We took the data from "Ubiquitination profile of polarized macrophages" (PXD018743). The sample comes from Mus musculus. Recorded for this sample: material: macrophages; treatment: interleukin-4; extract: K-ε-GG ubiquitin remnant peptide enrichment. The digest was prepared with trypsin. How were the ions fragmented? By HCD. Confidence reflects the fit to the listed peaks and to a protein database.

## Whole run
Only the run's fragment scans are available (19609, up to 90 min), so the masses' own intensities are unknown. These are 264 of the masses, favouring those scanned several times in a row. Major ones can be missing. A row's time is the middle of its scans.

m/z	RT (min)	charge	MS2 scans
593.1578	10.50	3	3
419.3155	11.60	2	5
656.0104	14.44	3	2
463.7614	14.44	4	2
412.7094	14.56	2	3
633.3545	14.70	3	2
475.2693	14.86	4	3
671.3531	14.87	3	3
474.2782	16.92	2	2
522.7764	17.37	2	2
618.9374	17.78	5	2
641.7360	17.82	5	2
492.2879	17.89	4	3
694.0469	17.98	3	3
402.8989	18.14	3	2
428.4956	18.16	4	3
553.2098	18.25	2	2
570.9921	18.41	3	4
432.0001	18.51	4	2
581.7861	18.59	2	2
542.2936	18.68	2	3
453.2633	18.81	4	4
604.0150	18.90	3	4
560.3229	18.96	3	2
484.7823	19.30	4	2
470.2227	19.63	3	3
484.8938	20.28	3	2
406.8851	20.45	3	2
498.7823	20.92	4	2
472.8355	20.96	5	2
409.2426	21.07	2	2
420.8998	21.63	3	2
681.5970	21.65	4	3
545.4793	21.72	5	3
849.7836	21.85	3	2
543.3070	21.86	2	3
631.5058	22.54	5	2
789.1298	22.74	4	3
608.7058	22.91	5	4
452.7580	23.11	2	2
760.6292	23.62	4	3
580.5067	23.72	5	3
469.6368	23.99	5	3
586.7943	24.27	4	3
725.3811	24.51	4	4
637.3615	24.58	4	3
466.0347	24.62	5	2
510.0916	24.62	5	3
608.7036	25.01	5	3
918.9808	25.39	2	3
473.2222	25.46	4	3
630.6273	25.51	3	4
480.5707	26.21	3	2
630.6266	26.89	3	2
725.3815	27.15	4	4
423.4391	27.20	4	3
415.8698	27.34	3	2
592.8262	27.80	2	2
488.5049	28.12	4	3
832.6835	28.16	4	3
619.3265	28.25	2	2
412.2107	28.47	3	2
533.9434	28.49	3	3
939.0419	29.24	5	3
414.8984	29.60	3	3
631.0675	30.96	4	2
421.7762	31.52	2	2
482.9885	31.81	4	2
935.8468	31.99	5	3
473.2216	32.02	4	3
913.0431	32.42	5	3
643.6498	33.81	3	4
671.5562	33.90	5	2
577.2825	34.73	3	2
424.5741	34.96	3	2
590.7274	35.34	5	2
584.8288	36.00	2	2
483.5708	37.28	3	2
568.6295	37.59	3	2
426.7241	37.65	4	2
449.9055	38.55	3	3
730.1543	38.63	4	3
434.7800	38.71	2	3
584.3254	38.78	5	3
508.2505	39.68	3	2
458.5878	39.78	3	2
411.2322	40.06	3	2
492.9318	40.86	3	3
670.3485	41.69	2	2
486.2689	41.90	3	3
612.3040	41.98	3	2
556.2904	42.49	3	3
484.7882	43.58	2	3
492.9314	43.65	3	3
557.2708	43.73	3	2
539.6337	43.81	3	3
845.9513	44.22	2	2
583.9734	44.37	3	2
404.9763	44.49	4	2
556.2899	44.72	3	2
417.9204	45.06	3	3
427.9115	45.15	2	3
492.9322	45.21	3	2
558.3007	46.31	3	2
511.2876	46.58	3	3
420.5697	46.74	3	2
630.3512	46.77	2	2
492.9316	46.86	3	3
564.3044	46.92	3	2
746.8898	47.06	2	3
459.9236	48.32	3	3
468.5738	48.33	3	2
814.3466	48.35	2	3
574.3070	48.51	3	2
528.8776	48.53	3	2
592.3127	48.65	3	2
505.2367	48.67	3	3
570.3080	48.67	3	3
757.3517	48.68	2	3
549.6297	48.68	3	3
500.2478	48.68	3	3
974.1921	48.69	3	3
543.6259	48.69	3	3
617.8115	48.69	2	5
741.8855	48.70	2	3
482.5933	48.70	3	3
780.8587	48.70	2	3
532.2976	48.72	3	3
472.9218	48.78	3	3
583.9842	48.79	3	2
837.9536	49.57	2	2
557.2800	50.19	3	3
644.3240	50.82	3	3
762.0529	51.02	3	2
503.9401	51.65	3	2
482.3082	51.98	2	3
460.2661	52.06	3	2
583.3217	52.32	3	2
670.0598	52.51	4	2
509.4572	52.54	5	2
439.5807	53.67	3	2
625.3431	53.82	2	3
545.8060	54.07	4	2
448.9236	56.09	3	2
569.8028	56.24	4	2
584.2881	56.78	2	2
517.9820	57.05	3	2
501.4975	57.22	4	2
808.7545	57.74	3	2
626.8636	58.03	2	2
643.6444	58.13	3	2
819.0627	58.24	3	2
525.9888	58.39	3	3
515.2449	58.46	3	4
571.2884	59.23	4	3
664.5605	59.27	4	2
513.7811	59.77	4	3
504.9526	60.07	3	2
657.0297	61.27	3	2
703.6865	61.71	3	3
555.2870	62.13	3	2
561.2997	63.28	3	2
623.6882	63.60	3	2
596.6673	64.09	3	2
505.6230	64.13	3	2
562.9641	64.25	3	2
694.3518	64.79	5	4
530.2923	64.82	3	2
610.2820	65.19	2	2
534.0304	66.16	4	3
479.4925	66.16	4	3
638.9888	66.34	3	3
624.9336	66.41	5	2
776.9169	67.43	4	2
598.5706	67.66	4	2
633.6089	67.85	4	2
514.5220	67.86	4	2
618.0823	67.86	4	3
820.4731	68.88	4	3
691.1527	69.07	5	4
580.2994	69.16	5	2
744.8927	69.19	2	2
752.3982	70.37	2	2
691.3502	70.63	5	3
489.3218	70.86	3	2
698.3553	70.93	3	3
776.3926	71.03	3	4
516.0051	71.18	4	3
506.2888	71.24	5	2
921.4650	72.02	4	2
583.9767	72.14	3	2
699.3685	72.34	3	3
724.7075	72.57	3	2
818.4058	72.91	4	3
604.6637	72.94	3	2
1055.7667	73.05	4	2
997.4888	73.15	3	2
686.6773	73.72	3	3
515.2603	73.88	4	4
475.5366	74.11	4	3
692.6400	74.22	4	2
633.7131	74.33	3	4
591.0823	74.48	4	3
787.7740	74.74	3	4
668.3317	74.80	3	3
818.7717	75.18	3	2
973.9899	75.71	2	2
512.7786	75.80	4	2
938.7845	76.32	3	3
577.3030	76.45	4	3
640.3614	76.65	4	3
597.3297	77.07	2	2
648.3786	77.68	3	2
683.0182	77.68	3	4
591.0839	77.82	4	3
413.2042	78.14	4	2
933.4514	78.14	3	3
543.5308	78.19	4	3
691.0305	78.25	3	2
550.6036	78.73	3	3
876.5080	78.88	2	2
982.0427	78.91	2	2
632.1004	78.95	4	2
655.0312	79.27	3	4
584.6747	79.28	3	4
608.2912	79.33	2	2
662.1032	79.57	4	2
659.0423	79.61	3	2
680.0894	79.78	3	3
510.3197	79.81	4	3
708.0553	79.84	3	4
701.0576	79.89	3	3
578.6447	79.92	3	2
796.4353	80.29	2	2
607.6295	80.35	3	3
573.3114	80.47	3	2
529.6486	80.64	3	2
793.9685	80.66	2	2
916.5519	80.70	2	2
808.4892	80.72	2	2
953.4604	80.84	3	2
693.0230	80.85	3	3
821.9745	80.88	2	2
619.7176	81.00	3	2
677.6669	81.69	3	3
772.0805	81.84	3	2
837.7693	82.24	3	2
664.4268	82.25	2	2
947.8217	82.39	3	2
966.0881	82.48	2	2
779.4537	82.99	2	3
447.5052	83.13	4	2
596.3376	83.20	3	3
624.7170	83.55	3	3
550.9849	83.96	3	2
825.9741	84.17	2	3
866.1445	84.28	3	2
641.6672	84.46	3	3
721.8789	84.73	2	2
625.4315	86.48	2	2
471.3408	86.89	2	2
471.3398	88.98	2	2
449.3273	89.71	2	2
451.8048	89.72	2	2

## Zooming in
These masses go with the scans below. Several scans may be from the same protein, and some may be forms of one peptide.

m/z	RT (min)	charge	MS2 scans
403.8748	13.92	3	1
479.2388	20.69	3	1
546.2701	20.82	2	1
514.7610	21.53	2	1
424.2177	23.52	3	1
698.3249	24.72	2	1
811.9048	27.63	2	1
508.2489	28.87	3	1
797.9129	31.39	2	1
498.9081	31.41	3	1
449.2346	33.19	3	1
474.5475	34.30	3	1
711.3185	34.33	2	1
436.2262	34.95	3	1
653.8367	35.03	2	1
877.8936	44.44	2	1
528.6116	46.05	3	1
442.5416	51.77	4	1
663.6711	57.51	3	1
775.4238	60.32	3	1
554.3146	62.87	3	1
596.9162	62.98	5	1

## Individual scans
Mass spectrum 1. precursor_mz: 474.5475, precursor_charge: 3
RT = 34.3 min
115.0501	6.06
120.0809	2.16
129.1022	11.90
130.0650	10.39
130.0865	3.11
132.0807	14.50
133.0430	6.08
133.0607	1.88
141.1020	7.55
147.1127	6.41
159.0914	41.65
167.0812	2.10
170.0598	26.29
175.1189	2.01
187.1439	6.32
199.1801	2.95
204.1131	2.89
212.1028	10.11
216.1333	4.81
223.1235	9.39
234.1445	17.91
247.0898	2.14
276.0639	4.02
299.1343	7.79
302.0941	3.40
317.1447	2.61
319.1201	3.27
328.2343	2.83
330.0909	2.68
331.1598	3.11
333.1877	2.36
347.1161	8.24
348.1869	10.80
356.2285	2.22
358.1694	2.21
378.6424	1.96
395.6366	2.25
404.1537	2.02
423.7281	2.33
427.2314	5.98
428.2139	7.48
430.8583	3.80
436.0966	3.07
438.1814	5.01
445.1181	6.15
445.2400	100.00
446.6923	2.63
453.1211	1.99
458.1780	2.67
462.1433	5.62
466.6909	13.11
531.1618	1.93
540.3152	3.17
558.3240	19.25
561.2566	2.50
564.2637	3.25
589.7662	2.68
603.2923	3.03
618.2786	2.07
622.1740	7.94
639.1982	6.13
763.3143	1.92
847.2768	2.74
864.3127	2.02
Assignments: 129.1022 = y1-H2O | 130.0865 = y1-NH3 | 133.0430 = imm C(cam) | 147.1127 = y1 | 159.0914 = imm W | 212.1028 = int(PN) | 216.1333 = y2-H2O | 223.1235 = y4++ | 234.1445 = y2 | 276.0639 = int(C[Carbamidomethyl]D) | 299.1343 = int(PNS) | 319.1201 = a2 | 328.2343 = int(K[GG]L-CO) | 331.1598 = y3-NH3 | 347.1161 = b2 | 348.1869 = y3 | 356.2285 = int(K[GG]L) | 427.2314 = y4-H2O | 428.2139 = y4-NH3 | 436.0966 = int(C[Carbamidomethyl]DC[Carbamidomethyl]) | 445.2400 = y4 | 462.1433 = b3 | 540.3152 = y5-H2O | 558.3240 = y5 | 618.2786 = y9++ | 622.1740 = b4 | 847.2768 = b5-NH3 | 864.3127 = b5
What it could be:
- WC[Carbamidomethyl]DC[Carbamidomethyl]K[GG]LPNSK, probability 99%
From: TAR DNA-binding protein 43 (Tardbp, Q921F2)

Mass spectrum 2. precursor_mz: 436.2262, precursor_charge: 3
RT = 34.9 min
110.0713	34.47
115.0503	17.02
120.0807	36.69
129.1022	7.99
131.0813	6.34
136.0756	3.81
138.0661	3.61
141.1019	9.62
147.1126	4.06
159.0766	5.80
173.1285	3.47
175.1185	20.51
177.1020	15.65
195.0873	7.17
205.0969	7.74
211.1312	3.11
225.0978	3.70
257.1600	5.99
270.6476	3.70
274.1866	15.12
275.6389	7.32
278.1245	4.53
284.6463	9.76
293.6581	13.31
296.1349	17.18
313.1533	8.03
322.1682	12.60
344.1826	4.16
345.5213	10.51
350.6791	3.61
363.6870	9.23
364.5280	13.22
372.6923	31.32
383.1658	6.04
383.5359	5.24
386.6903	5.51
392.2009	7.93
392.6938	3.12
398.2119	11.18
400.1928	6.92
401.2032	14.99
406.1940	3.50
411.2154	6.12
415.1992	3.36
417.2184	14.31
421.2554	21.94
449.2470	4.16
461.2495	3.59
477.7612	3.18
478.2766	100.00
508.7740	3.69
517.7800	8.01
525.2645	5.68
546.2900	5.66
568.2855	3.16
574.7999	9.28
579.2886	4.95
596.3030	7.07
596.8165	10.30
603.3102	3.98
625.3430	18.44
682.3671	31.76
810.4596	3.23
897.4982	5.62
Assignments: 110.0713 = imm H | 120.0807 = imm F | 131.0813 = a2 | 159.0766 = b2 | 175.1185 = y1 | 177.1020 = int(GF-CO) | 195.0873 = int(GH) | 205.0969 = int(GF) | 211.1312 = y3++ | 225.0978 = int(HS) | 257.1600 = y2-NH3 | 274.1866 = y2 | 278.1245 = b3-H2O | 296.1349 = b3 | 313.1533 = b5++ | 383.1658 = b4 | 383.5359 = y9+++ | 406.1940 = b7-H2O++ | 415.1992 = b7++ | 421.2554 = y3 | 461.2495 = y4-NH3 | 478.2766 = y4 | 574.7999 = y9++ | 603.3102 = y10++ | 625.3430 = y5 | 682.3671 = y6
What it could be:
- TGHSK[GG]GFGFVR, probability 99%
From: TAR DNA-binding protein 43 (Tardbp, Q921F2)

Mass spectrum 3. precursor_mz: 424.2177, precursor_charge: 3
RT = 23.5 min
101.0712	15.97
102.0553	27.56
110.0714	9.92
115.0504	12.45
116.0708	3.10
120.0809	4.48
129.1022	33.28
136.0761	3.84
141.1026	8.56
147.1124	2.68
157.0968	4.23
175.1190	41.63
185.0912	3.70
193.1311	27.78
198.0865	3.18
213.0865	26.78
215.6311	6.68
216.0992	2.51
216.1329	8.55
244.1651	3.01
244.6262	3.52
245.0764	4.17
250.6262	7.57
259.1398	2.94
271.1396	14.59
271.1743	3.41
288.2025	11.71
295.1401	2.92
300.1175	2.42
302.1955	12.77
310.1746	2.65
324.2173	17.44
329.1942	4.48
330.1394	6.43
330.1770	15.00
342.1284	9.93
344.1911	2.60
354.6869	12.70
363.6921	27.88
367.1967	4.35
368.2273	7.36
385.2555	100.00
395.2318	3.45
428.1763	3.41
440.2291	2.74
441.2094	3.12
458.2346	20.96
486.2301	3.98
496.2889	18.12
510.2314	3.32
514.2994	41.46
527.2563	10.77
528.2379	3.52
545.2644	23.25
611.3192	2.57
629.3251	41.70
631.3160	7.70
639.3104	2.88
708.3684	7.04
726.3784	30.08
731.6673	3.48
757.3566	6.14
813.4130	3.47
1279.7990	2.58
Assignments: 101.0712 = imm Q | 102.0553 = imm E | 157.0968 = int(SP-CO) | 175.1190 = y1 | 185.0912 = int(SP) | 193.1311 = y3++ | 198.0865 = int(QS-H2O) | 213.0865 = int(PD) | 216.0992 = int(QS) | 216.1329 = int(SK) | 245.0764 = int(DE) | 271.1743 = y2-NH3 | 288.2025 = y2 | 300.1175 = int(SPD) | 330.1770 = b3 | 342.1284 = int(PDE) | 344.1911 = int(SKQ) | 354.6869 = y6-H2O++ | 363.6921 = y6++ | 368.2273 = y3-NH3 | 385.2555 = y3 | 428.1763 = int(QSPD) | 440.2291 = b4-H2O | 441.2094 = b4-NH3 | 458.2346 = b4 | 496.2889 = y4-H2O | 514.2994 = y4 | 527.2563 = b5-H2O | 528.2379 = b5-NH3 | 545.2644 = b5 | 611.3192 = y5-H2O | 629.3251 = y5 | 708.3684 = y6-H2O | 726.3784 = y6 | 813.4130 = y7
What it could be:
- NSKQSPDEPLR, probability 99%
From: TAR DNA-binding protein 43 (Tardbp, Q921F2)

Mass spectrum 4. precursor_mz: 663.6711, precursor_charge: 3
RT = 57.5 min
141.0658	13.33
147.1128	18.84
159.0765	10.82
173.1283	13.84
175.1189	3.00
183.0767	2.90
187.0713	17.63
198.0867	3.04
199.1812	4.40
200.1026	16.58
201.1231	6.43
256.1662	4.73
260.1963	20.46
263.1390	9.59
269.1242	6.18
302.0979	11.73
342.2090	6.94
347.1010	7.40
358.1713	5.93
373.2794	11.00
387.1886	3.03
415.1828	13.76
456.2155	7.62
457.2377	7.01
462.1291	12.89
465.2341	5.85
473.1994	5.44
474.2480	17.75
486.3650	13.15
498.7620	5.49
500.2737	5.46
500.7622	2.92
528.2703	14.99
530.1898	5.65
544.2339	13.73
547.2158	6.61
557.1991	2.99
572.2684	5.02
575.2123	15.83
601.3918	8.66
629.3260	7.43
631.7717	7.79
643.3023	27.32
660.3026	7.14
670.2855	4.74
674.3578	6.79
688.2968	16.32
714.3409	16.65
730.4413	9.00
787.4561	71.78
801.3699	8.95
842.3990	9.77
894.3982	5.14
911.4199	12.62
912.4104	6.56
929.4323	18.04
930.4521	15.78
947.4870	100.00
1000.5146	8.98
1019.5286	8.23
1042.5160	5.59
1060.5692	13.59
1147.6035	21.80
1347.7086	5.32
Assignments: 147.1128 = y1 | 159.0765 = a2 | 173.1283 = int(SL-CO) | 187.0713 = b2 | 200.1026 = int(AQ) | 201.1231 = int(SL) | 260.1963 = y2 | 302.0979 = b3 | 347.1010 = int(C[Carbamidomethyl]GE) | 358.1713 = int(DK[GG]) | 373.2794 = y3 | 415.1828 = int(GEDL) | 456.2155 = b8-H2O++ | 457.2377 = int(DK[GG]V) | 462.1291 = int(C[Carbamidomethyl]GED) | 473.1994 = int(DDK[GG]) | 474.2480 = y8++ | 486.3650 = y4 | 544.2339 = b4 | 572.2684 = int(DDK[GG]V) | 601.3918 = y5 | 629.3260 = y11-H2O++ | 643.3023 = b5 | 714.3409 = b6 | 730.4413 = y6 | 787.4561 = y7 | 842.3990 = b7 | 911.4199 = b8-H2O | 912.4104 = b8-NH3 | 929.4323 = b8 | 930.4521 = y8-NH3 | 947.4870 = y8 | 1042.5160 = b9 | 1060.5692 = y9 | 1147.6035 = y10
What it could be:
- ADDK[GG]VAQSLC[Carbamidomethyl]GEDLIIK, probability 99%
From: TAR DNA-binding protein 43 (Tardbp, Q921F2)

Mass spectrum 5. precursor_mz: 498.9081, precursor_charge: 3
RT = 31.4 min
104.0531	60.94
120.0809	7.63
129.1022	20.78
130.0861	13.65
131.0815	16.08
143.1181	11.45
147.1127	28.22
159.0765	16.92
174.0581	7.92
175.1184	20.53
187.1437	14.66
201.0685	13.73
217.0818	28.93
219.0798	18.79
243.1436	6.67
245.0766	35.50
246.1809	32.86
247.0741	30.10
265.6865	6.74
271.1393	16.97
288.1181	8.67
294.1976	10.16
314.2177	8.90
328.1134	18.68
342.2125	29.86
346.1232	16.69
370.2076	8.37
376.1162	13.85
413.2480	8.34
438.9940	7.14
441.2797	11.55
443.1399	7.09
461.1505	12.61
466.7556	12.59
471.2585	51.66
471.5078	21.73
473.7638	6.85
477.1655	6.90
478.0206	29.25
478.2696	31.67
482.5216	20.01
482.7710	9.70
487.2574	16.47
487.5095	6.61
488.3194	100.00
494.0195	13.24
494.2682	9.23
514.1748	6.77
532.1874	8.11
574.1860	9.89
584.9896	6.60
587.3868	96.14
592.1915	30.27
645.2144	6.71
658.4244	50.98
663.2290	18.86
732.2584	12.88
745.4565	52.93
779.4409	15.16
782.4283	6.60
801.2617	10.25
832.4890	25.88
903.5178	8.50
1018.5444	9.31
Assignments: 104.0531 = imm M | 129.1022 = y1-H2O | 130.0861 = y1-NH3 | 131.0815 = int(AS-CO) | 147.1127 = y1 | 159.0765 = int(AS) | 217.0818 = int(TD) | 219.0798 = a2 | 245.0766 = int(DE) | 246.1809 = y2 | 247.0741 = b2 | 288.1181 = int(TDA) | 294.1976 = y4++ | 314.2177 = int(VK[GG]-CO) | 328.1134 = int(DET-H2O) | 342.2125 = int(VK[GG]) | 346.1232 = int(DET) | 376.1162 = b3 | 413.2480 = int(AVK[GG]) | 441.2797 = int(VK[GG]V) | 461.1505 = int(DETD) | 477.1655 = b4 | 488.3194 = y3 | 574.1860 = b5-H2O | 587.3868 = y4 | 592.1915 = b5 | 645.2144 = b6-H2O | 658.4244 = y5 | 663.2290 = b6 | 745.4565 = y6 | 832.4890 = y7 | 903.5178 = y8 | 1018.5444 = y9
What it could be:
- MDETDASSAVK[GG]VK, probability 99%
From: TAR DNA-binding protein 43 (Tardbp, Q921F2)

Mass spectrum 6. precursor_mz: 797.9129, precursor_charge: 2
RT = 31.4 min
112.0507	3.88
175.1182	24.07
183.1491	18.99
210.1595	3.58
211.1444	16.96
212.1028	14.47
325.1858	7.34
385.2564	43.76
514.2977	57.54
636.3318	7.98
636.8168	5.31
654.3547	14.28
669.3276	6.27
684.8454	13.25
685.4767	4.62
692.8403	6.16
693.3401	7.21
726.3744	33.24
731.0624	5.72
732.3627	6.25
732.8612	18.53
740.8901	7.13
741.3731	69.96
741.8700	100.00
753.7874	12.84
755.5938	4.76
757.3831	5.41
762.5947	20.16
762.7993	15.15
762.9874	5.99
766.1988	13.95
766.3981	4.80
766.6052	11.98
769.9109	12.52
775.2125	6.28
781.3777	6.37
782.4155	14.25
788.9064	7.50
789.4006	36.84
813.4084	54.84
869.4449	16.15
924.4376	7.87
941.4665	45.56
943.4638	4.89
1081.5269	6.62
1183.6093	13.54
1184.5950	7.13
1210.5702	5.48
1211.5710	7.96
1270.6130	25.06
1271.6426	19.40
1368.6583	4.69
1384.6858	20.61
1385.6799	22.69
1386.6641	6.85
Against scan 3, this peptide measures about 324.18 Da heavier. Shared peaks include that scan's y1, y3, y4, y6 and y7. Shifted by that mass: that scan's b3 to 654.3547 (b5 here), b4 to 782.4155 (b6 here), b5 to 869.4449 (b7 here).
Assignments: 175.1182 = y1 | 183.1491 = a2 | 211.1444 = b2 | 212.1028 = int(PN) | 325.1858 = b3 | 385.2564 = y3 | 514.2977 = y4 | 654.3547 = b5 | 669.3276 = int(PNSK[GG]Q) | 692.8403 = y11++ | 693.3401 = y11++ isotope | 726.3744 = y6 | 732.3627 = y12-H2O++ | 732.8612 = y12-NH3++ | 741.3731 = y12++ | 741.8700 = y12++ isotope | 782.4155 = b6 | 788.9064 = p-H2O++ | 789.4006 = p-NH3++ | 813.4084 = y7 | 869.4449 = b7 | 924.4376 = y8-NH3 | 941.4665 = y8 | 1081.5269 = b9 | 1183.6093 = y9 | 1210.5702 = b10 | 1211.5710 = b10 isotope | 1384.6858 = y11 | 1385.6799 = y11 isotope
What it could be:
- LPNSK[GG]QSPDEPLR, probability 99%
From: TAR DNA-binding protein 43 (Tardbp, Q921F2)

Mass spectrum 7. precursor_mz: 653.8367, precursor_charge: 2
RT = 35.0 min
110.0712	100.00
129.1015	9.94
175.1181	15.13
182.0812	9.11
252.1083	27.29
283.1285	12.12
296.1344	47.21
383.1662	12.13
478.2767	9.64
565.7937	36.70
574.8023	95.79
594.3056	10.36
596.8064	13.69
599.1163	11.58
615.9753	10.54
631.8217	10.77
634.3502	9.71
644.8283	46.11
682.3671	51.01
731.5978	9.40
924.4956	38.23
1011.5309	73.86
The same neutral mass as scan 2, in a different charge state and at about the same time. Shared peaks include that scan's b3, b4, y1, y4, y6 and y9++.
Assignments: 110.0712 = imm H | 175.1181 = y1 | 296.1344 = b3 | 383.1662 = b4 | 478.2767 = y4 | 565.7937 = y9-H2O++ | 574.8023 = y9++ | 594.3056 = y10-H2O++ | 644.8283 = p-H2O++ | 682.3671 = y6 | 924.4956 = y7 | 1011.5309 = y8
What it could be:
- TGHSK[GG]GFGFVR, probability 99%
From: TAR DNA-binding protein 43 (Tardbp, Q921F2)

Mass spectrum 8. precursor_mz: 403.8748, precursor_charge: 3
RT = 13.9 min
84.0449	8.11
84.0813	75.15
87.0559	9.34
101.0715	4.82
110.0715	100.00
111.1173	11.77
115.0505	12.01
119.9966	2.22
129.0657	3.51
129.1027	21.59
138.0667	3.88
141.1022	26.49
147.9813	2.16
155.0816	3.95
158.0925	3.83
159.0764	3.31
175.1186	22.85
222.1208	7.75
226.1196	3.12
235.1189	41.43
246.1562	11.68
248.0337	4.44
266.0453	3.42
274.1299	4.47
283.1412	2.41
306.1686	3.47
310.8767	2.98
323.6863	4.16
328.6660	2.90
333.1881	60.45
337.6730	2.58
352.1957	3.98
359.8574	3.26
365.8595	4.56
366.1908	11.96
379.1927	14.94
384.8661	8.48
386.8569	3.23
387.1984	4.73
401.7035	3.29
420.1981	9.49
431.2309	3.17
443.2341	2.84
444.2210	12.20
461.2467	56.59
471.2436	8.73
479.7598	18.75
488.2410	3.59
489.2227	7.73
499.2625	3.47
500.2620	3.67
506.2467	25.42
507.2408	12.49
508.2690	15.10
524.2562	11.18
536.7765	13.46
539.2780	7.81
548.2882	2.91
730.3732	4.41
Assignments: 84.0449 = imm Q-NH3 | 101.0715 = imm Q | 110.0715 = imm H | 129.0657 = int(GA) | 155.0816 = int(PG) | 158.0925 = y1-NH3 | 159.0764 = int(SA) | 175.1186 = y1 | 222.1208 = y4-H2O++ | 226.1196 = int(PGA) | 235.1189 = b2 | 246.1562 = y2 | 274.1299 = b3-H2O | 283.1412 = int(PGAG) | 333.1881 = y3 | 352.1957 = y5++ | 387.1984 = y6-NH3++ | 420.1981 = b5 | 443.2341 = y4-H2O | 444.2210 = y4-NH3 | 461.2467 = y4 | 489.2227 = b6-H2O | 536.7765 = y10++
What it could be:
- HPGAGSK[GG]QSAR, probability 99%
From: HEAT repeat-containing protein 5A (Heatr5a, Q5PRF0)

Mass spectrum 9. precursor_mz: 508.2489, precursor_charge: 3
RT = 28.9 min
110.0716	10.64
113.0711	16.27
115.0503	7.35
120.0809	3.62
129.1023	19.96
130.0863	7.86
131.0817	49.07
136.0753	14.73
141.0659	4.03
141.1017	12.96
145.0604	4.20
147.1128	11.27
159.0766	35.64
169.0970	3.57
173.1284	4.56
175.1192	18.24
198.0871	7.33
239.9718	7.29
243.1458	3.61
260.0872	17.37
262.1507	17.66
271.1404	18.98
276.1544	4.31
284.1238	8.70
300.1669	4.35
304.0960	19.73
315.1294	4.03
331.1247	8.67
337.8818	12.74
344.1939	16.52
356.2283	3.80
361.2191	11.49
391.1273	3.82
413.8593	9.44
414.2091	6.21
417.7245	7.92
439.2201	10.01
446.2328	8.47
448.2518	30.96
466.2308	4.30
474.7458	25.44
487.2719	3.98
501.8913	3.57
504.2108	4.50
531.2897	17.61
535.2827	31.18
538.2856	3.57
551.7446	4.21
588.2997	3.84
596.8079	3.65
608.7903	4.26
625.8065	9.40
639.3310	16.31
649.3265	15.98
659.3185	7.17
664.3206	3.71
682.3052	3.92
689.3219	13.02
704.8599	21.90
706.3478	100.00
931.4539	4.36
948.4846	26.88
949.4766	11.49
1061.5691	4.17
Assignments: 131.0817 = a2 | 141.0659 = b2-H2O | 145.0604 = int(SG) | 159.0766 = b2 | 175.1192 = y1 | 198.0871 = b3-H2O | 260.0872 = int(SGD) | 262.1507 = y2 | 300.1669 = int(K[GG]G) | 304.0960 = int(GDM) | 331.1247 = b4 | 344.1939 = y3-NH3 | 356.2283 = int(LK[GG]) | 361.2191 = y3 | 391.1273 = int(SGDM) | 414.2091 = int(K[GG]GN) | 448.2518 = y4 | 466.2308 = y8-NH3++ | 474.7458 = y8++ | 487.2719 = int(MLK[GG]) | 531.2897 = y9++ | 535.2827 = y5 | 588.2997 = y10-NH3++ | 596.8079 = y10++ | 649.3265 = y6 | 689.3219 = y7-NH3 | 706.3478 = y7 | 931.4539 = y8-NH3 | 948.4846 = y8 | 1061.5691 = y9
What it could be:
- ASGDMLK[GG]GNSSVSR, probability 99%
From: HEAT repeat-containing protein 5A (Heatr5a, Q5PRF0)

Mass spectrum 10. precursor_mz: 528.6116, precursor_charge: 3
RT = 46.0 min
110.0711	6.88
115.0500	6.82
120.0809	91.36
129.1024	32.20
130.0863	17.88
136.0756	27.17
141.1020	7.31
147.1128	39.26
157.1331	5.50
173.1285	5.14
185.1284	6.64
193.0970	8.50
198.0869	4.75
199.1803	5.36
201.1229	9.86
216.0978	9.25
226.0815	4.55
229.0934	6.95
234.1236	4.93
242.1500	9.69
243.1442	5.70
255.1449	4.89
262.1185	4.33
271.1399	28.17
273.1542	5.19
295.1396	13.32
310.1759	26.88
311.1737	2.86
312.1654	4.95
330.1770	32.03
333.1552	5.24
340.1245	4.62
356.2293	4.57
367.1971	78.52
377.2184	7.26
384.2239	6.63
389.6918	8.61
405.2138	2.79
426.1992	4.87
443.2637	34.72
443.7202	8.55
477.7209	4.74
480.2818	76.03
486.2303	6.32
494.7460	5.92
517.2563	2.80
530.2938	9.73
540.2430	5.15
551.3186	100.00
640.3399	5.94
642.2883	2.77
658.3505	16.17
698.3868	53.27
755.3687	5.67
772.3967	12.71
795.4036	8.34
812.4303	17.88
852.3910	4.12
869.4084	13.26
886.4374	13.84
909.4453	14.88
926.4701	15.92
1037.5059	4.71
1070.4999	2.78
Assignments: 120.0809 = imm F | 129.1024 = y1-H2O | 130.0863 = y1-NH3 | 136.0756 = imm Y | 147.1128 = y1 | 157.1331 = int(AL-CO) | 173.1285 = int(LS-CO) | 185.1284 = int(AL) | 198.0869 = int(SQ-H2O) | 201.1229 = int(LS) | 216.0978 = int(SQ) | 229.0934 = int(NN) | 234.1236 = int(NF-CO) | 242.1500 = int(ALG) | 262.1185 = int(NF) | 310.1759 = y2 | 312.1654 = b2-H2O | 330.1770 = b2 | 333.1552 = int(NFA) | 356.2293 = int(K[GG]L) | 367.1971 = y3 | 405.2138 = int(ALGY) | 443.2637 = b3 | 443.7202 = b7++ | 480.2818 = y4 | 517.2563 = b8++ | 530.2938 = b4 | 551.3186 = y5 | 640.3399 = b5-H2O | 658.3505 = b5 | 698.3868 = y6 | 755.3687 = b6-NH3 | 772.3967 = b6 | 795.4036 = y7-NH3 | 812.4303 = y7 | 869.4084 = b7-NH3 | 886.4374 = b7 | 909.4453 = y8-NH3 | 926.4701 = y8 | 1037.5059 = y9-NH3
What it could be:
- SK[GG]LSQNNFALGYK, probability 99%
From: Non-selective voltage-gated ion channel VDAC3 (Vdac3, Q60931)

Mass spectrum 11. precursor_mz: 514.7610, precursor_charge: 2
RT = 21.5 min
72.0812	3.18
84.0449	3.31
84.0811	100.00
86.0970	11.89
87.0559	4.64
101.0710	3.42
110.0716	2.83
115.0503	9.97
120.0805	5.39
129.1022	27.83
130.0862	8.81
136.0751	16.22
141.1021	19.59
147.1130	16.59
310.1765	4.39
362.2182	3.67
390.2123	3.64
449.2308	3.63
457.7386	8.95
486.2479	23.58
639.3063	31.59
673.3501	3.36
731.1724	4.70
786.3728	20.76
Assignments: 84.0449 = imm Q-NH3 | 84.0811 = imm K-NH3 | 87.0559 = imm N | 101.0710 = imm Q | 120.0805 = imm F | 129.1022 = y1-H2O | 130.0862 = y1-NH3 | 136.0751 = imm Y | 147.1130 = y1 | 310.1765 = y2 | 362.2182 = a2 | 390.2123 = b2 | 639.3063 = y5 | 786.3728 = y6
What it could be:
- K[GG]FSNQYK, probability 85%
- none of these, probability 15%
From: Ras-related protein Rab-7a (Rab7a, P51150)

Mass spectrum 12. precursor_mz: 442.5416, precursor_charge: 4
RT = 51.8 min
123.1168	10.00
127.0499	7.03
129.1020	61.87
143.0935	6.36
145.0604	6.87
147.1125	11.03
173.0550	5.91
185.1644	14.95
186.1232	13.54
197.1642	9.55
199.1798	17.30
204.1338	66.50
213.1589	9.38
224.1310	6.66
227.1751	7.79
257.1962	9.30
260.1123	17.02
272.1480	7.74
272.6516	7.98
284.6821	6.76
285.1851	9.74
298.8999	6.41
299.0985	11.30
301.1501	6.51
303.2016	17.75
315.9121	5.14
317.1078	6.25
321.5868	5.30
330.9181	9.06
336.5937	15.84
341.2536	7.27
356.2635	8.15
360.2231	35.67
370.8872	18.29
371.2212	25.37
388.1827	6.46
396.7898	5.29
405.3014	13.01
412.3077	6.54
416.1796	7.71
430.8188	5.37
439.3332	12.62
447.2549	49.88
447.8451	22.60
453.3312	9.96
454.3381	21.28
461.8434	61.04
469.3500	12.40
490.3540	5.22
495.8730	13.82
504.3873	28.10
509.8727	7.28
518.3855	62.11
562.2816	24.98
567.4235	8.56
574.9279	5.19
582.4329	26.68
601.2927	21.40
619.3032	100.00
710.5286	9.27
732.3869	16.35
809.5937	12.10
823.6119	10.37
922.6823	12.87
Assignments: 127.0499 = int(SG-H2O) | 129.1020 = b2++ | 145.0604 = int(SG) | 147.1125 = y1 | 173.0550 = int(GD) | 185.1644 = int(VL-CO) | 186.1232 = y2-H2O | 199.1798 = int(LL-CO) | 204.1338 = y2 | 213.1589 = int(VL) | 224.1310 = y5++ | 227.1751 = int(LL) | 257.1962 = b2 | 301.1501 = y7-H2O++ | 303.2016 = y3 | 317.1078 = int(GDSG) | 341.2536 = int(KVL) | 356.2635 = b3 | 360.2231 = y4 | 396.7898 = b7-NH3++ | 405.3014 = b7++ | 447.2549 = y5 | 453.3312 = b8-NH3++ | 454.3381 = int(KVLL) | 461.8434 = b8++ | 469.3500 = b4 | 509.8727 = b9-NH3++ | 518.3855 = b9++ | 562.2816 = y6 | 574.9279 = b10++ | 582.4329 = b5 | 601.2927 = y7-H2O | 619.3032 = y7 | 710.5286 = b6 | 732.3869 = y8 | 809.5937 = b7 | 922.6823 = b8
What it could be:
- KKVLLKVIILGDSGVGK, probability 99%
From: Ras-related protein Rab-7a (Rab7a, P51150)

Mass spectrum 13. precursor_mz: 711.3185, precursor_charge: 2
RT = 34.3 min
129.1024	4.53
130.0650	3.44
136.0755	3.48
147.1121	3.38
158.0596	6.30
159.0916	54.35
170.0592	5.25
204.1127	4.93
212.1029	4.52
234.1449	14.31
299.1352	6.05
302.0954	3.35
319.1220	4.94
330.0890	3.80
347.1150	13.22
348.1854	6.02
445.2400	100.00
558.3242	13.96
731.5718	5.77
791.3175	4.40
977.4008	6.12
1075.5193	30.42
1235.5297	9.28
Same neutral mass as scan 1, in a different charge state and at about the same time. Recurring here: scan 1's b2, y1, y2, y3, y4 and y5.
Assignments: 129.1024 = y1-H2O | 147.1121 = y1 | 159.0916 = imm W | 212.1029 = int(PN) | 234.1449 = y2 | 299.1352 = int(PNS) | 319.1220 = a2 | 347.1150 = b2 | 348.1854 = y3 | 445.2400 = y4 | 558.3242 = y5 | 977.4008 = b6 | 1075.5193 = y8 | 1235.5297 = y9
What it could be:
- WC[Carbamidomethyl]DC[Carbamidomethyl]K[GG]LPNSK, probability 99%
From: TAR DNA-binding protein 43 (Tardbp, Q921F2)

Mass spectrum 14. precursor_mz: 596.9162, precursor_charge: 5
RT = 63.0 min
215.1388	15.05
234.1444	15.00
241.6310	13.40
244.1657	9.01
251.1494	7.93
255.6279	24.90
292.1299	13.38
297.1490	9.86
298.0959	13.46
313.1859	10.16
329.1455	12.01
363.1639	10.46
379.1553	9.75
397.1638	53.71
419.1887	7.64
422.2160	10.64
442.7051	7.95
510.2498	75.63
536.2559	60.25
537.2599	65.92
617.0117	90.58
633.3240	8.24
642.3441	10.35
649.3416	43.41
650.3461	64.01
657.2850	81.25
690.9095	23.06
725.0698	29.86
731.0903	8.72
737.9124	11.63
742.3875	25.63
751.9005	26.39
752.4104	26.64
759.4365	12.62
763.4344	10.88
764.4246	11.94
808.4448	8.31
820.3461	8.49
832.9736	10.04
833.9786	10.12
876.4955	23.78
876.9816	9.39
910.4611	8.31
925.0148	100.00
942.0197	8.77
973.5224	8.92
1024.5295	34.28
Assignments: 234.1444 = y2 | 255.6279 = b4++ | 292.1299 = int(YQ) | 298.0959 = b2 | 313.1859 = int(QAL) | 329.1455 = b5++ | 363.1639 = int(YQA) | 379.1553 = b3-H2O | 397.1638 = b3 | 510.2498 = b4 | 617.0117 = y16+++ | 657.2850 = b5 | 690.9095 = y12++ | 759.4365 = y13++ | 820.3461 = b6 | 832.9736 = y14++ | 876.4955 = y15++ | 925.0148 = y16++
What it could be:
- HC[Carbamidomethyl]VLM[Oxidation]YQALPSFHAIFRPHQALLSK, probability 90%
From: Nucleolar protein 14 (Nop14, Q8R3N1)

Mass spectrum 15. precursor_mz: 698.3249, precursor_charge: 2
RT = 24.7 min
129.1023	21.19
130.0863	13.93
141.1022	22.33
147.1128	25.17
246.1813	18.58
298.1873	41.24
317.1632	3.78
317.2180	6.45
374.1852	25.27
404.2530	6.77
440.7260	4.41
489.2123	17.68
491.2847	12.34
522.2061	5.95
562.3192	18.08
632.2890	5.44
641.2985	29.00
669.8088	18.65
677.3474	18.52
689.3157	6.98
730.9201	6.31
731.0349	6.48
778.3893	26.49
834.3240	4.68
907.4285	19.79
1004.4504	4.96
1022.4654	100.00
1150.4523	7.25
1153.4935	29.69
Assignments: 129.1023 = y1-H2O | 130.0863 = y1-NH3 | 147.1128 = y1 | 246.1813 = y2 | 317.2180 = y3 | 374.1852 = b2 | 404.2530 = y4 | 489.2123 = b3 | 491.2847 = y5 | 562.3192 = y6 | 677.3474 = y7 | 689.3157 = p-H2O++ | 778.3893 = y8 | 834.3240 = b6 | 907.4285 = y9 | 1004.4504 = y10-H2O | 1022.4654 = y10 | 1150.4523 = b10 | 1153.4935 = y11
What it could be:
- K[GG]MDETDASSAVK, probability 99%
From: TAR DNA-binding protein 43 (Tardbp, Q921F2)

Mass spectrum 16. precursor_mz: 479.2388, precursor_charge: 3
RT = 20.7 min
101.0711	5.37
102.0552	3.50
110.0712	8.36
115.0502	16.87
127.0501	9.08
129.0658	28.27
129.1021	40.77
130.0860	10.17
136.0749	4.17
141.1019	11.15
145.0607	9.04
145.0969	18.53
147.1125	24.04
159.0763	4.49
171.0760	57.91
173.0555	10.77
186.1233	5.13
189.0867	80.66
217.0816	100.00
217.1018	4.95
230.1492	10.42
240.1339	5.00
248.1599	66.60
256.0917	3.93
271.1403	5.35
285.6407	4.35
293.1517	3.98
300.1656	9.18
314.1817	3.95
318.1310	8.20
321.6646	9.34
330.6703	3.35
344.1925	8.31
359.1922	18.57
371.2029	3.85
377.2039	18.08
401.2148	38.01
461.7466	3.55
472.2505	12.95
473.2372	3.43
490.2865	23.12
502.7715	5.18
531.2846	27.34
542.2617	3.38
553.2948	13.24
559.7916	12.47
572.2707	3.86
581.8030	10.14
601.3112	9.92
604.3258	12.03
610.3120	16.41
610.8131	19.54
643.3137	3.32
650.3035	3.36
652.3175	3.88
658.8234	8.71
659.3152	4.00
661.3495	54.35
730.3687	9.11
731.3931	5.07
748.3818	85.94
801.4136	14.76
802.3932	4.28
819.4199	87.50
Assignments: 102.0552 = imm E | 127.0501 = int(SG-H2O) | 129.1021 = y1-H2O | 130.0860 = y1-NH3 | 145.0607 = int(SG) | 147.1125 = y1 | 159.0763 = int(TG) | 189.0867 = a2 | 217.0816 = b2 | 230.1492 = y2-H2O | 248.1599 = y2 | 300.1656 = int(GK[GG]) | 314.1817 = int(K[GG]A) | 318.1310 = b3 | 359.1922 = y3-H2O | 371.2029 = int(GK[GG]A) | 377.2039 = y3 | 401.2148 = int(TGK[GG]) | 472.2505 = int(TGK[GG]A) | 473.2372 = p-H2O+++ | 490.2865 = y4 | 531.2846 = y9++ | 559.7916 = y10++ | 601.3112 = y11-H2O++ | 604.3258 = y5 | 610.3120 = y11++ | 610.8131 = y11++ isotope | 658.8234 = y12-H2O++ | 659.3152 = y12-NH3++ | 661.3495 = y6 | 730.3687 = y7-H2O | 748.3818 = y7 | 801.4136 = y8-H2O | 802.3932 = y8-NH3 | 819.4199 = y8
What it could be:
- TDTGK[GG]ASGNLETK, probability 99%
From: Non-selective voltage-gated ion channel VDAC3 (Vdac3, Q60931)

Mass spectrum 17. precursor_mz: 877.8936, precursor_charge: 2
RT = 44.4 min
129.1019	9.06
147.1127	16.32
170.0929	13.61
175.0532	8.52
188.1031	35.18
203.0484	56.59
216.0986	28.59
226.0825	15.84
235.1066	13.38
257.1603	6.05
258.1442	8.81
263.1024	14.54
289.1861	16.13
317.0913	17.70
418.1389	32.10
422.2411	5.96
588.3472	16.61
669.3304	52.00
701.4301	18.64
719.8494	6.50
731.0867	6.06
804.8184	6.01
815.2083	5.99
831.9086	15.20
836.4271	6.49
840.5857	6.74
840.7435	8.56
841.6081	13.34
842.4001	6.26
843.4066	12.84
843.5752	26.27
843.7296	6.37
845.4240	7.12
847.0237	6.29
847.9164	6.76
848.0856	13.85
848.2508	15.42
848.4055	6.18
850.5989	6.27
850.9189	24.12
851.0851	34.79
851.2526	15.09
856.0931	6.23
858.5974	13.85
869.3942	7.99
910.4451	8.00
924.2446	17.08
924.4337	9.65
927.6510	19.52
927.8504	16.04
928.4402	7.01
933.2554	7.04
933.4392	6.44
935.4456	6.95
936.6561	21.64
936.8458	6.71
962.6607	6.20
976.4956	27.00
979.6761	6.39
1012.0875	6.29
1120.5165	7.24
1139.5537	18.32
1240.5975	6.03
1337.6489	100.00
Assignments: 129.1019 = y1-H2O | 147.1127 = y1 | 175.0532 = a1 | 188.1031 = int(NT-CO) | 203.0484 = b1 | 216.0986 = int(NT) | 289.1861 = y3 | 317.0913 = b2 | 418.1389 = b3 | 588.3472 = y5 | 669.3304 = y11++ | 701.4301 = y6 | 719.8494 = y12++ | 976.4956 = y8 | 1139.5537 = y9 | 1240.5975 = y10 | 1337.6489 = y11
What it could be:
- [Acetyl]-C[Carbamidomethyl]NTPTYC[Carbamidomethyl]DLGK[GG]AAK, probability 99%
From: Non-selective voltage-gated ion channel VDAC3 (Vdac3, Q60931)

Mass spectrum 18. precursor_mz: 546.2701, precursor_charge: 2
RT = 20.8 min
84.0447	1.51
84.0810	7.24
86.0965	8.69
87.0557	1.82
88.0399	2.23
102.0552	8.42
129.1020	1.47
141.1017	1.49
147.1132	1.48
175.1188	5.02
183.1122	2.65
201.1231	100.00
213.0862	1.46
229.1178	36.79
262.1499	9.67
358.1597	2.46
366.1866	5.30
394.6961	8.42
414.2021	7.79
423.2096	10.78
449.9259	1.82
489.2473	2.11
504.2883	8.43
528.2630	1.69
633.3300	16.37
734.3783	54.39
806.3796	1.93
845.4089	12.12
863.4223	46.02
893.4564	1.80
Assignments: 84.0447 = imm E-H2O | 86.0965 = imm L/I | 88.0399 = a1 | 102.0552 = imm E | 175.1188 = y1 | 201.1231 = a2 | 229.1178 = b2 | 262.1499 = y2 | 358.1597 = b3 | 423.2096 = y6-H2O++ | 504.2883 = y3 | 633.3300 = y4 | 734.3783 = y5 | 845.4089 = y6-H2O | 863.4223 = y6
What it could be:
- DLETEK[GG]SR, probability 99%
From: HEAT repeat-containing protein 5A (Heatr5a, Q5PRF0)

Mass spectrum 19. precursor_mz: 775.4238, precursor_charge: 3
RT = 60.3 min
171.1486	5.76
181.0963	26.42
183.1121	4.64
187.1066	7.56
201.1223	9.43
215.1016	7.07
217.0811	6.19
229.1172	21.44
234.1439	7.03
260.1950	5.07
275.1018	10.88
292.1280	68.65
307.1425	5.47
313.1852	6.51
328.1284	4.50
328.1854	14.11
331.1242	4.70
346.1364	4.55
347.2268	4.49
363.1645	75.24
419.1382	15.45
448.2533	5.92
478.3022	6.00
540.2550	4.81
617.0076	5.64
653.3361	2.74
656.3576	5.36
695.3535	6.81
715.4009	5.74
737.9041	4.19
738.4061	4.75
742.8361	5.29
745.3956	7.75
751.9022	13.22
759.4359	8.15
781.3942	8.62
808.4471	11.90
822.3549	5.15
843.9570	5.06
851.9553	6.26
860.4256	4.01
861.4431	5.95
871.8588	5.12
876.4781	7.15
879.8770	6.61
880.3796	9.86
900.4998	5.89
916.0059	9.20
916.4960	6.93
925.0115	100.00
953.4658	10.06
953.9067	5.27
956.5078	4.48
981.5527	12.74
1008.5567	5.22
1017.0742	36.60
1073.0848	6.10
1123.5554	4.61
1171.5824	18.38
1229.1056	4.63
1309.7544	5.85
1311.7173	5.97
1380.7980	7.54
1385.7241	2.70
Against scan 14, this peptide measures about 656.30 Da lighter. The peaks in common include scan 14's y2, y13++, y15++ and y16++.
Assignments: 183.1121 = int(LS-H2O) | 201.1223 = int(LS) | 234.1439 = y2 | 275.1018 = b2-NH3 | 292.1280 = b2 | 313.1852 = int(QAL) | 346.1364 = b3-NH3 | 347.2268 = y3 | 363.1645 = b3 | 540.2550 = int(PSFHA) | 653.3361 = int(PSFHAI) | 759.4359 = y13++ | 876.4781 = y15++ | 916.0059 = y16-H2O++ | 916.4960 = y16-NH3++ | 925.0115 = y16++ | 981.5527 = y17++ | 1008.5567 = y18-NH3++ | 1017.0742 = y18++ | 1380.7980 = y12
What it could be:
- YQALPSFHAIFRPHQALLSK, probability 90%
From: Nucleolar protein 14 (Nop14, Q8R3N1)

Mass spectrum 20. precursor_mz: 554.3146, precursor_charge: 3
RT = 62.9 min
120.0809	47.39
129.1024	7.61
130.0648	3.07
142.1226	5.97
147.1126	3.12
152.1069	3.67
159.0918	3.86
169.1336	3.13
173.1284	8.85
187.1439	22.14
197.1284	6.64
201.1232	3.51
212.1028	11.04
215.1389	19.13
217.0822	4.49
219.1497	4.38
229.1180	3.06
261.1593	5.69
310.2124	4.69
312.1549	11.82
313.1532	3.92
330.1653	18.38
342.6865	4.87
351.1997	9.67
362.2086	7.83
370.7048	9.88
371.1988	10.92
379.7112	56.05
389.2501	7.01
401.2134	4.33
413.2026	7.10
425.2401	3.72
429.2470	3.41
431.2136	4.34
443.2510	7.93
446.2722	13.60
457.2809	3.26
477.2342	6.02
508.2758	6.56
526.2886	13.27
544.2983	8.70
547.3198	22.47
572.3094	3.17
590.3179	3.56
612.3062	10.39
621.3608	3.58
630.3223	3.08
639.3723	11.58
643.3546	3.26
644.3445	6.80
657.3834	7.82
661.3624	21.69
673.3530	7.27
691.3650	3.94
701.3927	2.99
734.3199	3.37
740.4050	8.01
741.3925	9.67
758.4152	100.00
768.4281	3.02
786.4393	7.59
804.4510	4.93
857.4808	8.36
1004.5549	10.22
Assignments: 120.0809 = imm F | 129.1024 = y1-H2O | 147.1126 = y1 | 187.1439 = a2 | 197.1284 = b2-H2O | 201.1232 = int(LD-CO) | 212.1028 = int(PN) | 215.1389 = b2 | 217.0822 = int(DT) | 229.1180 = int(LD) | 261.1593 = int(IF) | 310.2124 = b3-H2O | 312.1549 = int(TLD-H2O) | 313.1532 = int(PNT) | 330.1653 = int(TLD) | 362.2086 = int(TIF) | 370.7048 = y6-H2O++ | 371.1988 = y6-NH3++ | 379.7112 = y6++ | 389.2501 = y2 | 401.2134 = int(TGK[GG]) | 425.2401 = b4-H2O | 429.2470 = y7++ | 431.2136 = int(TLDT) | 443.2510 = b4 | 446.2722 = y3 | 457.2809 = int(IFVP) | 477.2342 = int(DTIF) | 526.2886 = b5-H2O | 544.2983 = b5 | 547.3198 = y4 | 612.3062 = int(PNTGK[GG]) | 639.3723 = b6-H2O | 643.3546 = y5-H2O | 657.3834 = b6 | 661.3624 = y5 | 740.4050 = y6-H2O | 741.3925 = y6-NH3 | 758.4152 = y6 | 786.4393 = b7-H2O | 804.4510 = b7 | 857.4808 = y7 | 1004.5549 = y8
What it could be:
- LTLDTIFVPNTGK[GG]K, probability 99%
From: Non-selective voltage-gated ion channel VDAC3 (Vdac3, Q60931)

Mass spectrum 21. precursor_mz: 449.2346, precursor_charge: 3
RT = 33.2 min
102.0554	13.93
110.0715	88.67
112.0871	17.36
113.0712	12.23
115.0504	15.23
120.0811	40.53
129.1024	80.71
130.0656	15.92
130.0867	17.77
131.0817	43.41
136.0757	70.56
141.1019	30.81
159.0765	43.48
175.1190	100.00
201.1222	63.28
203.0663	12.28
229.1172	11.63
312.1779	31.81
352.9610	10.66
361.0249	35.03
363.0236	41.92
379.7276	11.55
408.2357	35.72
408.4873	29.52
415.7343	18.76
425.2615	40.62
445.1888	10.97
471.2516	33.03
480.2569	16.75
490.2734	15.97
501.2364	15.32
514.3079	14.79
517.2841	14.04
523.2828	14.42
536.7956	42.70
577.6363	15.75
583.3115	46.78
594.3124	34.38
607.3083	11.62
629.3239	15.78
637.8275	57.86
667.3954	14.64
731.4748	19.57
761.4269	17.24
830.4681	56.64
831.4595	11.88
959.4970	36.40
Assignments: 102.0554 = imm E | 110.0715 = imm H | 112.0871 = imm R-NH3 | 131.0817 = a2 | 136.0757 = imm Y | 159.0765 = b2 | 175.1190 = y1 | 201.1222 = int(DL-CO) | 203.0663 = int(SD) | 229.1172 = int(DL) | 312.1779 = y2 | 408.2357 = y3-NH3 | 415.7343 = y5++ | 425.2615 = y3 | 471.2516 = y6-H2O++ | 480.2569 = y6++ | 536.7956 = y7++ | 594.3124 = y8++ | 637.8275 = y9++ | 667.3954 = y4 | 830.4681 = y5 | 959.4970 = y6
What it could be:
- ASDLEYK[GG]IHR, probability 99%
From: U3 small nucleolar RNA-associated protein 6 homolog (Utp6, Q8VCY6)

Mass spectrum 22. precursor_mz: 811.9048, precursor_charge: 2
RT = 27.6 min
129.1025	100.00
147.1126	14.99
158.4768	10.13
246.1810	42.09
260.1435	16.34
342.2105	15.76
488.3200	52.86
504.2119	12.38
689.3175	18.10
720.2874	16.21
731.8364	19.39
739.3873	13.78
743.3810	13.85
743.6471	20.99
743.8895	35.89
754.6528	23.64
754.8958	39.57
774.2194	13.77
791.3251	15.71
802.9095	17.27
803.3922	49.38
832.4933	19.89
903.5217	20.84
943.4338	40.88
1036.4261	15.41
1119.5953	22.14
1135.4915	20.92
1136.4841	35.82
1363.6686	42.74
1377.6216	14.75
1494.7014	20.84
Relative to scan 5, this peptide measures about 128.09 Da heavier. Shared peaks include that scan's y1, y2, y3, y7 and y8. Shifted by that mass: that scan's b3 to 504.2119 (b4 here), b5 to 720.2874 (b6 here), b6 to 791.3251 (b7 here).
Assignments: 129.1025 = y1-H2O | 147.1126 = y1 | 246.1810 = y2 | 260.1435 = b2 | 342.2105 = int(VK[GG]) | 488.3200 = y3 | 504.2119 = b4 | 689.3175 = b12++ | 720.2874 = b6 | 791.3251 = b7 | 802.9095 = p-H2O++ | 803.3922 = p-NH3++ | 832.4933 = y7 | 903.5217 = y8 | 1036.4261 = b10 | 1119.5953 = y10 | 1135.4915 = b11 | 1363.6686 = y12 | 1377.6216 = b12 | 1494.7014 = y13
What it could be:
- KMDETDASSAVK[GG]VK, probability 99%
From: TAR DNA-binding protein 43 (Tardbp, Q921F2)

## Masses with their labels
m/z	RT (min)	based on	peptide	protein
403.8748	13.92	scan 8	HPGAGSK[GG]QSAR	Heatr5a
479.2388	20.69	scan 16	TDTGK[GG]ASGNLETK	Vdac3
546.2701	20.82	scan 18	DLETEK[GG]SR	Heatr5a
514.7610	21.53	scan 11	K[GG]FSNQYK	Rab7a
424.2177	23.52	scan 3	NSKQSPDEPLR	Tardbp
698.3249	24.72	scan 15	K[GG]MDETDASSAVK	Tardbp
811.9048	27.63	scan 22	KMDETDASSAVK[GG]VK	Tardbp
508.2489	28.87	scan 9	ASGDMLK[GG]GNSSVSR	Heatr5a
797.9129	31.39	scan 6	LPNSK[GG]QSPDEPLR	Tardbp
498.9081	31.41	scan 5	MDETDASSAVK[GG]VK	Tardbp
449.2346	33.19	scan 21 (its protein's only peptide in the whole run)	ASDLEYK[GG]IHR	Utp6 (rests on one peptide)
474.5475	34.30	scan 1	WC[Carbamidomethyl]DC[Carbamidomethyl]K[GG]LPNSK	Tardbp
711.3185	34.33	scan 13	WC[Carbamidomethyl]DC[Carbamidomethyl]K[GG]LPNSK	Tardbp
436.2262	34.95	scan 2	TGHSK[GG]GFGFVR	Tardbp
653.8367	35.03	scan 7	TGHSK[GG]GFGFVR	Tardbp
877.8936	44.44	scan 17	[Acetyl]-C[Carbamidomethyl]NTPTYC[Carbamidomethyl]DLGK[GG]AAK	Vdac3
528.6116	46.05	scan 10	SK[GG]LSQNNFALGYK	Vdac3
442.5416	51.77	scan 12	KKVLLKVIILGDSGVGK	Rab7a
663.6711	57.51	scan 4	ADDK[GG]VAQSLC[Carbamidomethyl]GEDLIIK	Tardbp
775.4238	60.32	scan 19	YQALPSFHAIFRPHQALLSK	Nop14
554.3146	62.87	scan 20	LTLDTIFVPNTGK[GG]K	Vdac3
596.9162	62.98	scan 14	HC[Carbamidomethyl]VLM[Oxidation]YQALPSFHAIFRPHQALLSK	Nop14

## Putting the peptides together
- Scans 1, 2, 3, 4, 5, 6, 7, 13, 15 and 22: 8 peptides of TAR DNA-binding protein 43 (Tardbp, Q921F2). These scans cover residues 84-97, 141-151, 172-189 and 235-251 of its 414 residues.
- Scans 8, 9 and 18: 3 peptides of HEAT repeat-containing protein 5A (Heatr5a, Q5PRF0). These scans cover residues 254-264, 289-302 and 594-601 of its 2038 residues.
- Scans 10, 16, 17 and 20: 4 peptides of Non-selective voltage-gated ion channel VDAC3 (Vdac3, Q60931). These scans cover residues 2-15, 49-61, 97-110 and 162-174 of its 283 residues.
- Scans 11 and 12: 2 peptides of Ras-related protein Rab-7a (Rab7a, P51150). These scans cover residues 5-21 and 32-38 of its 207 residues.
- Scans 14 and 19: 2 peptides of Nucleolar protein 14 (Nop14, Q8R3N1). These scans cover residues 700-724 of its 860 residues.